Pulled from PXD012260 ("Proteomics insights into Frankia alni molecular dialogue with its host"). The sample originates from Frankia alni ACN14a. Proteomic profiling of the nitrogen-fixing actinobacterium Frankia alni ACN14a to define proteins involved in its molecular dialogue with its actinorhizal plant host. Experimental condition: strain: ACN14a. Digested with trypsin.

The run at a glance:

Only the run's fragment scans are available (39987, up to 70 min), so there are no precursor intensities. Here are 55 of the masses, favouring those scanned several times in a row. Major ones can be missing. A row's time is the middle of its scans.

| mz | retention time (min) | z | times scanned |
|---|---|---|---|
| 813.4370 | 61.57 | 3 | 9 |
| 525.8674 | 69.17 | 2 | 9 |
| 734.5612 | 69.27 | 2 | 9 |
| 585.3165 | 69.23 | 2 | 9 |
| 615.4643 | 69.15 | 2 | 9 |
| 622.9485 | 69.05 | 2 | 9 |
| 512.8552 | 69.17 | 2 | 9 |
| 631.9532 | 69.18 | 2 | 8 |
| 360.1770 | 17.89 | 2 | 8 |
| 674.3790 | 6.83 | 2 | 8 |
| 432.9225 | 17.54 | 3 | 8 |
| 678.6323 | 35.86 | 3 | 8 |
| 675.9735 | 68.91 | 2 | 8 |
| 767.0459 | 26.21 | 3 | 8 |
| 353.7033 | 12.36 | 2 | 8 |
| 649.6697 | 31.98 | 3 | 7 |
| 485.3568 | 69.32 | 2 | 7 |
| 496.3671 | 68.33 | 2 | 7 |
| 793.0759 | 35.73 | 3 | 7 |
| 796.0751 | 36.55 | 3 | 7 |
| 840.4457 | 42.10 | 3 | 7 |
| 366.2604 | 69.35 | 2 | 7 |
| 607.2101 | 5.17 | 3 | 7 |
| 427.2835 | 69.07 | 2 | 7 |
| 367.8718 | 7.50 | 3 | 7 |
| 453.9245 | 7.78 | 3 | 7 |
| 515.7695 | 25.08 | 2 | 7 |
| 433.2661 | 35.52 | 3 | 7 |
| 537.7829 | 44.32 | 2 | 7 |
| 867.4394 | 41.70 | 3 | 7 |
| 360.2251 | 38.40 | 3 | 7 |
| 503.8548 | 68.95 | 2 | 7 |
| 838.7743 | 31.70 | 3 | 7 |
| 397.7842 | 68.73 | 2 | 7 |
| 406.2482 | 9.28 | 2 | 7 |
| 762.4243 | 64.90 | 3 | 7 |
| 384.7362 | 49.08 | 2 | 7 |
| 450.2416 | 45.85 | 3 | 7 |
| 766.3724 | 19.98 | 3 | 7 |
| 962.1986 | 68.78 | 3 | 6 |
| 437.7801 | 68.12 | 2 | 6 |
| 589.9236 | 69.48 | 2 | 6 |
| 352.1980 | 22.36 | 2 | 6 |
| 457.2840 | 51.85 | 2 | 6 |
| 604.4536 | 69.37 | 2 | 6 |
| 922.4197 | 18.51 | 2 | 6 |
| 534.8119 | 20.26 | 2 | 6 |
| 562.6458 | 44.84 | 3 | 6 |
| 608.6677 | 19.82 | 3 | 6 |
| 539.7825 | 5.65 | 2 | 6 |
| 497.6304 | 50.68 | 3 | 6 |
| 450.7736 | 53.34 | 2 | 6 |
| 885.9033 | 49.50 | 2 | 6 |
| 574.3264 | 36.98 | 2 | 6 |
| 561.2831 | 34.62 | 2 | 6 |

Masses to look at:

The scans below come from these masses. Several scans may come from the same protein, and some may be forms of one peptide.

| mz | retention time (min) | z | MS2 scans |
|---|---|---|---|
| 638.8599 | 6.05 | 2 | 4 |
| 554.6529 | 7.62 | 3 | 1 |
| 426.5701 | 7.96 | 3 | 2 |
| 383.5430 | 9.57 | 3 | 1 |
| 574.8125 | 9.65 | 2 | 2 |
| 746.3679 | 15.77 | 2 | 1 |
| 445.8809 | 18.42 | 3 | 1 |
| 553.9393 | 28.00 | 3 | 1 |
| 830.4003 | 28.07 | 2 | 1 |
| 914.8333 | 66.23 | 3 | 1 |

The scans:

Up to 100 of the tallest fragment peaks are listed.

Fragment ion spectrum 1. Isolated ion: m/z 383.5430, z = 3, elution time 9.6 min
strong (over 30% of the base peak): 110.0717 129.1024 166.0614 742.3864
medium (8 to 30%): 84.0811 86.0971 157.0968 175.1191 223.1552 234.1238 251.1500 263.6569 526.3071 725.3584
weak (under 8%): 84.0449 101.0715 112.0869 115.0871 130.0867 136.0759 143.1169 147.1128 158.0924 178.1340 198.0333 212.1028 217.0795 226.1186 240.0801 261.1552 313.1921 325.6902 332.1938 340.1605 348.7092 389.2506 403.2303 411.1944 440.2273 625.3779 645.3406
Peak labels:
84.0449 imm Q-NH3
84.0811 imm K-NH3
86.0971 imm L/I
101.0715 imm Q
110.0717 imm H
129.1024 a2
130.0867 y1-NH3
147.1128 y1
157.0968 b2
212.1028 int PN
223.1552 int IH-CO
251.1500 int IH
261.1552 y2
332.1938 y3
340.1605 int PNQ
403.2303 y4
440.2273 y8²⁺
645.3406 y6
725.3584 y7-NH3
742.3864 y7
Proposed peptide: GVIHPNQAANK - 0.99

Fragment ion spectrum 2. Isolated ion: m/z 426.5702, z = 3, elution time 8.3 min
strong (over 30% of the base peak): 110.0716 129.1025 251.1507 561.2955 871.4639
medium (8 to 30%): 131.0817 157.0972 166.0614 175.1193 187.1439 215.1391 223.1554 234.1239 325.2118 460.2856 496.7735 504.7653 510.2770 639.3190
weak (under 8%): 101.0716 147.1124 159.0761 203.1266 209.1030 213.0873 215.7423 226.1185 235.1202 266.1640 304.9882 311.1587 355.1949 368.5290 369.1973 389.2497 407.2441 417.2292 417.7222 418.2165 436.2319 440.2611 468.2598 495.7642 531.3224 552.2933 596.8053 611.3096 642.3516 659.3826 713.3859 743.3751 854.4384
Relative to scan 1, the neutral mass is about 129.08 Da heavier. Shared peaks include scan 1's b2 and y1. Shifted by that mass, divided by the ion's charge: that scan's y7 to 871.4639 (y8 here), y8²⁺ to 504.7653 (y9²⁺ here).
Peak labels:
101.0716 imm Q
110.0716 imm H
129.1025 a2
147.1124 y1
157.0972 b2
213.0873 int PN(+0.98)
223.1554 int IH-CO
235.1202 int HP
251.1507 int IH
266.1640 y5²⁺
389.2497 y3
407.2441 b4
436.2319 y8²⁺
460.2856 y4
504.7653 y9²⁺
531.3224 y5
561.2955 y10²⁺
642.3516 y6-NH3
659.3826 y6
854.4384 y8-NH3
871.4639 y8
Proposed peptide: GVIHPN(+0.98)QAANKK - 0.95

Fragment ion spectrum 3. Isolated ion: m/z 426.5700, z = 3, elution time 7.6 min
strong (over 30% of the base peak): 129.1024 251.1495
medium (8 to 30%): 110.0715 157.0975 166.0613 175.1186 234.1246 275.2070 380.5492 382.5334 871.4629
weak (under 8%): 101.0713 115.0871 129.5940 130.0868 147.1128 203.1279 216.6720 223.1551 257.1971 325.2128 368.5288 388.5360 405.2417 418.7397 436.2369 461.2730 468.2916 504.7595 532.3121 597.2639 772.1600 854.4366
The same precursor as scan 2. A modification may sit on another residue here, which would move the fragments between the two sites. Recurring here: that scan's b2, y1, y8, y8²⁺ and y9²⁺.
Peak labels:
101.0713 imm Q
110.0715 imm H
129.1024 a2
129.5940 y2-NH3²⁺
130.0868 y1-NH3
147.1128 y1
157.0975 b2
223.1551 int IH-CO
251.1495 int IH
257.1971 y2-H2O
275.2070 y2
436.2369 y8²⁺
461.2730 y4
504.7595 y9²⁺
532.3121 y5
597.2639 int PNQAAN(+0.98)
854.4366 y8-NH3
871.4629 y8
Proposed peptide: GVIHPNQAAN(+0.98)KK - 0.99

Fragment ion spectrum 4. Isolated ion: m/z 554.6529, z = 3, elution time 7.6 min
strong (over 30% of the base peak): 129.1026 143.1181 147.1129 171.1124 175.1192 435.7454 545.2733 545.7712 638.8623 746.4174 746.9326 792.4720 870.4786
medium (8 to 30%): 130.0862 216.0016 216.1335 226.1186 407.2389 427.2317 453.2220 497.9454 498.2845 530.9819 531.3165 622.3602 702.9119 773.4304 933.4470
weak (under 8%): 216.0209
Peak labels:
129.1026 y1-H2O
130.0862 y1-NH3
143.1181 a2
147.1129 y1
171.1124 b2
216.1335 int SK
407.2389 int GVIH
427.2317 y8-NH3²⁺
435.7454 y8²⁺
531.3165 y5
638.8623 y12²⁺
702.9119 y13²⁺
746.4174 y14²⁺
773.4304 y7
792.4720 b8
870.4786 y8
Proposed peptide: AVSKGVIHPNQAANKK - 0.90

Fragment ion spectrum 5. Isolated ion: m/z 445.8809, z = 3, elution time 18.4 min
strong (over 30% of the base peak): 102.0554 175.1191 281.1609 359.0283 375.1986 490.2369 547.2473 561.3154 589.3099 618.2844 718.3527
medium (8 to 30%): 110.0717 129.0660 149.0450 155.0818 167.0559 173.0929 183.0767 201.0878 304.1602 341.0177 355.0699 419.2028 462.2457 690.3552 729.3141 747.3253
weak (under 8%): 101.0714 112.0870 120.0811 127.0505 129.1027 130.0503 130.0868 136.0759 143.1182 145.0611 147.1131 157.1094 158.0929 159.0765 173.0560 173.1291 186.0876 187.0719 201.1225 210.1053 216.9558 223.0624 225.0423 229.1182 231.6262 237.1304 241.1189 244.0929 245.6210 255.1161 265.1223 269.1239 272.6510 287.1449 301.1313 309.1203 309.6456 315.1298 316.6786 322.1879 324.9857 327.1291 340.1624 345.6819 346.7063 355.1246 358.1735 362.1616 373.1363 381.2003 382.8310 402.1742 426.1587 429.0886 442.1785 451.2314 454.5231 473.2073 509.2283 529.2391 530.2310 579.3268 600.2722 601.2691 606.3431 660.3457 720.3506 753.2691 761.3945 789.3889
Peak labels:
101.0714 int AG-CO
102.0554 imm E
112.0870 imm R-NH3
120.0811 imm F
129.0660 int AG
145.0611 int GD-CO
157.1094 y1-H2O
158.0929 y1-NH3
159.0765 int DA-CO
173.0560 int GD
173.0929 int EA-CO
175.1191 y1
183.0767 int EA-H2O
187.0719 int DA
201.0878 int EA
201.1225 int VE-CO
210.1053 b3²⁺
229.1182 int VE
244.0929 int AGD
245.6210 b4²⁺
265.1223 y5-H2O²⁺
301.1313 y6-NH3²⁺
304.1602 y2
309.6456 y6²⁺
315.1298 int AGDA
358.1735 y3-NH3
373.1363 int EAGD
375.1986 y3
402.1742 b3-NH3
419.2028 b3
462.2457 a4
490.2369 b4
529.2391 y5-H2O
547.2473 y5
561.3154 a5
589.3099 b5
600.2722 y6-H2O
618.2844 y6
690.3552 a6
718.3527 b6
729.3141 y7-H2O
747.3253 y7
761.3945 a7
789.3889 b7
Proposed peptide: FRDAVEAGDAER - 0.99

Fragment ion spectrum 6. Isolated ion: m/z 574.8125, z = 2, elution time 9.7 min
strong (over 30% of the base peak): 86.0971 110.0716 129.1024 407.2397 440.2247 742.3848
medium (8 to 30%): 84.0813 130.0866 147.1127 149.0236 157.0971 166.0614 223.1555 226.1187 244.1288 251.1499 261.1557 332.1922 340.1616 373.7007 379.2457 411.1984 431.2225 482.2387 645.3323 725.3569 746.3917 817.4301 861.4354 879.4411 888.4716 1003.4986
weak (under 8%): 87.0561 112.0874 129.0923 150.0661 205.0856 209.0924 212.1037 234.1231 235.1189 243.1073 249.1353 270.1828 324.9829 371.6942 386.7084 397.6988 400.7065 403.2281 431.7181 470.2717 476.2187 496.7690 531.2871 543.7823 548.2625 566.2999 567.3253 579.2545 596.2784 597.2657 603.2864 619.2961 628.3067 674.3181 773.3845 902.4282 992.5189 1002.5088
The same neutral mass as scan 1, in a different charge state and at about the same time. Shared peaks include that scan's b2, y1, y2, y3, y4, y6, y7 and y8²⁺.
Peak labels:
84.0813 imm K-NH3
86.0971 imm L/I
87.0561 imm N
110.0716 imm H
129.1024 a2
130.0866 y1-NH3
147.1127 y1
157.0971 b2
212.1037 int PN
223.1555 int IH-CO
235.1189 int HP
243.1073 int NQ
244.1288 y2-NH3
251.1499 int IH
261.1557 y2
270.1828 b3
332.1922 y3
340.1616 int PNQ
371.6942 y7²⁺
373.7007 b7²⁺
379.2457 a4
400.7065 b8-NH3²⁺
403.2281 y4
407.2397 b4
411.1984 int PNQA
440.2247 y8²⁺
482.2387 int PNQAA
496.7690 y9²⁺
531.2871 y5
566.2999 prec-NH3²⁺
596.2784 int PNQAAN
628.3067 y6-NH3
645.3323 y6
725.3569 y7-NH3
742.3848 y7
746.3917 b7
817.4301 b8
879.4411 y8
888.4716 b9
992.5189 y9
1002.5088 b10
Proposed peptide: GVIHPNQAANK - 0.99

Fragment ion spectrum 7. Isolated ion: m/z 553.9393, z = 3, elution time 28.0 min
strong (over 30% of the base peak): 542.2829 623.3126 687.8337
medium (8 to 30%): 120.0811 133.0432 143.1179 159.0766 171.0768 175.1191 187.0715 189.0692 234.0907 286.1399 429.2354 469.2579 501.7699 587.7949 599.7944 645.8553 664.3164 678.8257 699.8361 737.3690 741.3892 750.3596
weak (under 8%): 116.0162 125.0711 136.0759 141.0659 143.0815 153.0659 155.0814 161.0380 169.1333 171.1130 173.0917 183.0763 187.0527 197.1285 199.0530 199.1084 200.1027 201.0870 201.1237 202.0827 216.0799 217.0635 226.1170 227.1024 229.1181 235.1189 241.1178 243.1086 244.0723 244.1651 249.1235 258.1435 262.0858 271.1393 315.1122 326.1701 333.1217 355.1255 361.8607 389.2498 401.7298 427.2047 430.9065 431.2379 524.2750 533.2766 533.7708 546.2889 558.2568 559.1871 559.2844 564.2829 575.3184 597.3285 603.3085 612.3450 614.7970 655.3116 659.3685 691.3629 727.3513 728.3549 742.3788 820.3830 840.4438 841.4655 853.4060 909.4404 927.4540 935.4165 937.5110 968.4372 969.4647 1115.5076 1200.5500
Peak labels:
159.0766 a2
175.1191 y1
187.0715 b2
258.1435 a3
286.1399 b3
389.2498 y3
401.7298 y7²⁺
501.7699 y9²⁺
559.2844 y10²⁺
575.3184 y5
587.7949 y11²⁺
614.7970 y12-NH3²⁺
623.3126 y12²⁺
678.8257 y13-H2O²⁺
687.8337 y13²⁺
737.3690 y14²⁺
Proposed peptide: DAVEAGDAERAGETLR - 0.90

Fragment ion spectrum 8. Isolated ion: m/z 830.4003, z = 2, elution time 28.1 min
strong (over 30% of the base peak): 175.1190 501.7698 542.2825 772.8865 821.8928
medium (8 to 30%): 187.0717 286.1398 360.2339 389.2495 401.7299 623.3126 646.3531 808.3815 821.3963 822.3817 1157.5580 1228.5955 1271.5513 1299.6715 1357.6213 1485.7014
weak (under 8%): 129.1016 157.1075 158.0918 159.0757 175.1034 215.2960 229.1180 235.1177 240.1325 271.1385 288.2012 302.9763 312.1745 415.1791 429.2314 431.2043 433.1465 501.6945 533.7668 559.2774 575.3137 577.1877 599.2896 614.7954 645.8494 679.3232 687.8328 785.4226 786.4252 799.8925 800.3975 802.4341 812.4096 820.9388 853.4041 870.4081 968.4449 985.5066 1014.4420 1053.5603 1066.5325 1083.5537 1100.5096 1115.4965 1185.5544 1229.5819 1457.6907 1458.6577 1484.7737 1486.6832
The same neutral mass as scan 7, at another charge and at about the same time. Shared peaks include scan 7's b3, y1, y3, y5, y9²⁺, y10²⁺, y12²⁺ and y13²⁺.
Peak labels:
157.1075 y1-H2O
158.0918 y1-NH3
159.0757 a2
175.1190 y1
187.0717 b2
229.1180 int VE
286.1398 b3
288.2012 y2
389.2495 y3
415.1791 b4
501.7698 y9²⁺
559.2774 y10²⁺
575.3137 y5
614.7954 y12-NH3²⁺
623.3126 y12²⁺
646.3531 y6
679.3232 y13-NH3²⁺
687.8328 y13²⁺
772.8865 y15²⁺
785.4226 y7-NH3
821.3963 prec-H2O²⁺
821.8928 prec-NH3²⁺
985.5066 y9-NH3
1014.4420 b10
1157.5580 y11-NH3
1228.5955 y12-NH3
1271.5513 b13
1357.6213 y13-NH3
Proposed peptide: DAVEAGDAERAGETLR - 0.99

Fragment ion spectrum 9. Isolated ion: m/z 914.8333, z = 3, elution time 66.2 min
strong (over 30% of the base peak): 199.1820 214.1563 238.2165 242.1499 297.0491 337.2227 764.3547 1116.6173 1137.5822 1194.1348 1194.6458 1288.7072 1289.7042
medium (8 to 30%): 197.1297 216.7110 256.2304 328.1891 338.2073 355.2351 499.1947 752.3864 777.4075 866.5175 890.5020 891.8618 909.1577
Peak labels: nothing assigned
Proposed peptide: no peptide assigned

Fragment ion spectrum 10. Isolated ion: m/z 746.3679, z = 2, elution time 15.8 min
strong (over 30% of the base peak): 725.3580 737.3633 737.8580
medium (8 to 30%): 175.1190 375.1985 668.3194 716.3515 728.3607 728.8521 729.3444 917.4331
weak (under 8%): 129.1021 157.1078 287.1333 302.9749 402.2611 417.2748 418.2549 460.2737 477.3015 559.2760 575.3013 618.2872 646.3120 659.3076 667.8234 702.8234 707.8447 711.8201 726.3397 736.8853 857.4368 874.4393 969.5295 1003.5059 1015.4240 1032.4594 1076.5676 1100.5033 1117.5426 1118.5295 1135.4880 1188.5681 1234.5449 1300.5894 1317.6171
Against scan 5, the neutral mass is about 156.10 Da heavier. The peaks in common include that scan's y1, y3 and y6. Moved by the same mass: scan 5's b3 to 575.3013 (b4 here), b6 to 874.4393 (b7 here).
Peak labels:
157.1078 y1-H2O
175.1190 y1
287.1333 y2-NH3
375.1985 y3
460.2737 b3
559.2760 b10²⁺
575.3013 b4
618.2872 y6
659.3076 b12²⁺
668.3194 y12²⁺
737.3633 prec-H2O²⁺
737.8580 prec-NH3²⁺
857.4368 b7-NH3
874.4393 b7
917.4331 y9
1015.4240 y10-NH3
1032.4594 y10
1100.5033 b10-NH3
1117.5426 b10
1188.5681 b11
1300.5894 b12-NH3
1317.6171 b12
Proposed peptide: RFRDAVEAGDAER - 0.99

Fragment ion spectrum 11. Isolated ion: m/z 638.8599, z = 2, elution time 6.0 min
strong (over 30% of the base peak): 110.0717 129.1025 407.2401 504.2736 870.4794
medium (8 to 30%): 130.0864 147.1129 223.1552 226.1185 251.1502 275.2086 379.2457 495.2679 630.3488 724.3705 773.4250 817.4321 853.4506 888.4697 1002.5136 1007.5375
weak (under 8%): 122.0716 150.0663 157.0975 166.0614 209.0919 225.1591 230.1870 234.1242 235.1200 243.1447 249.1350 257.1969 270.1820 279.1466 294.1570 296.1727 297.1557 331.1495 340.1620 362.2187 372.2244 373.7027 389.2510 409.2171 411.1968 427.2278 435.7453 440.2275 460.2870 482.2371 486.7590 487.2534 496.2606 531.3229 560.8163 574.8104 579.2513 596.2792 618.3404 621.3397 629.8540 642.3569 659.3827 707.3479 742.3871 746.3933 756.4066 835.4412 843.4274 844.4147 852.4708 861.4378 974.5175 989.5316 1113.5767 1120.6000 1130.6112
Relative to scan 3, the neutral mass is about 0.98 Da lighter. Shared peaks include that scan's b2, y1 and y2. Moved by the same mass, divided by the ion's charge: that scan's y4 to 460.2870, y5 to 531.3229, y8 to 870.4794, y8²⁺ to 435.7453, y9²⁺ to 504.2736.
Peak labels:
110.0717 imm H
129.1025 a2
130.0864 y1-NH3
147.1129 y1
157.0975 b2
223.1552 int IH-CO
235.1200 int HP
243.1447 int NK
251.1502 int IH
257.1969 y2-H2O
270.1820 b3
275.2086 y2
340.1620 int PNQ
372.2244 y3-NH3
373.7027 b7²⁺
379.2457 a4
389.2510 y3
407.2401 b4
409.2171 b8²⁺
411.1968 int PNQA
427.2278 y8-NH3²⁺
435.7453 y8²⁺
460.2870 y4
482.2371 int PNQAA
504.2736 y9²⁺
531.3229 y5
560.8163 y10²⁺
596.2792 int PNQAAN
618.3404 b6
629.8540 prec-H2O²⁺
630.3488 prec-NH3²⁺
642.3569 y6-NH3
659.3827 y6
746.3933 b7
756.4066 y7-NH3
773.4250 y7
817.4321 b8
853.4506 y8-NH3
870.4794 y8
888.4697 b9
974.5175 a10
1002.5136 b10
1007.5375 y9
1113.5767 b11-NH3
1130.6112 b11
Proposed peptide: GVIHPNQAANKK - 0.99

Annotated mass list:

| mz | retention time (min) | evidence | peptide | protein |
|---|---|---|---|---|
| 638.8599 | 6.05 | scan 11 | GVIHPNQAANKK | rpsT |
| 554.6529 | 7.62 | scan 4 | AVSKGVIHPNQAANKK | rpsT |
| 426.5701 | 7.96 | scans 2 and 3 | GVIHPNQAAN(+0.98)KK | rpsT |
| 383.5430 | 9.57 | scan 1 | GVIHPNQAANK | rpsT |
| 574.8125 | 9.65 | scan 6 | GVIHPNQAANK | rpsT |
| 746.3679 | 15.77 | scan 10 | RFRDAVEAGDAER | rpsT |
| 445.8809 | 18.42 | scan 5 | FRDAVEAGDAER | rpsT |
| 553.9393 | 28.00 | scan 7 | DAVEAGDAERAGETLR | rpsT |
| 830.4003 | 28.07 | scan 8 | DAVEAGDAERAGETLR | rpsT |
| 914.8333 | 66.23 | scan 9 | unlabelled | - |

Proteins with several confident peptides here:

- Scans 1, 2, 3, 4, 5, 6, 7, 8, 10 and 11: 6 peptides of Small ribosomal subunit protein bS20 (rpsT, Q0RP83). These scans cover residues 48-66 and 75-90 of its 103 residues.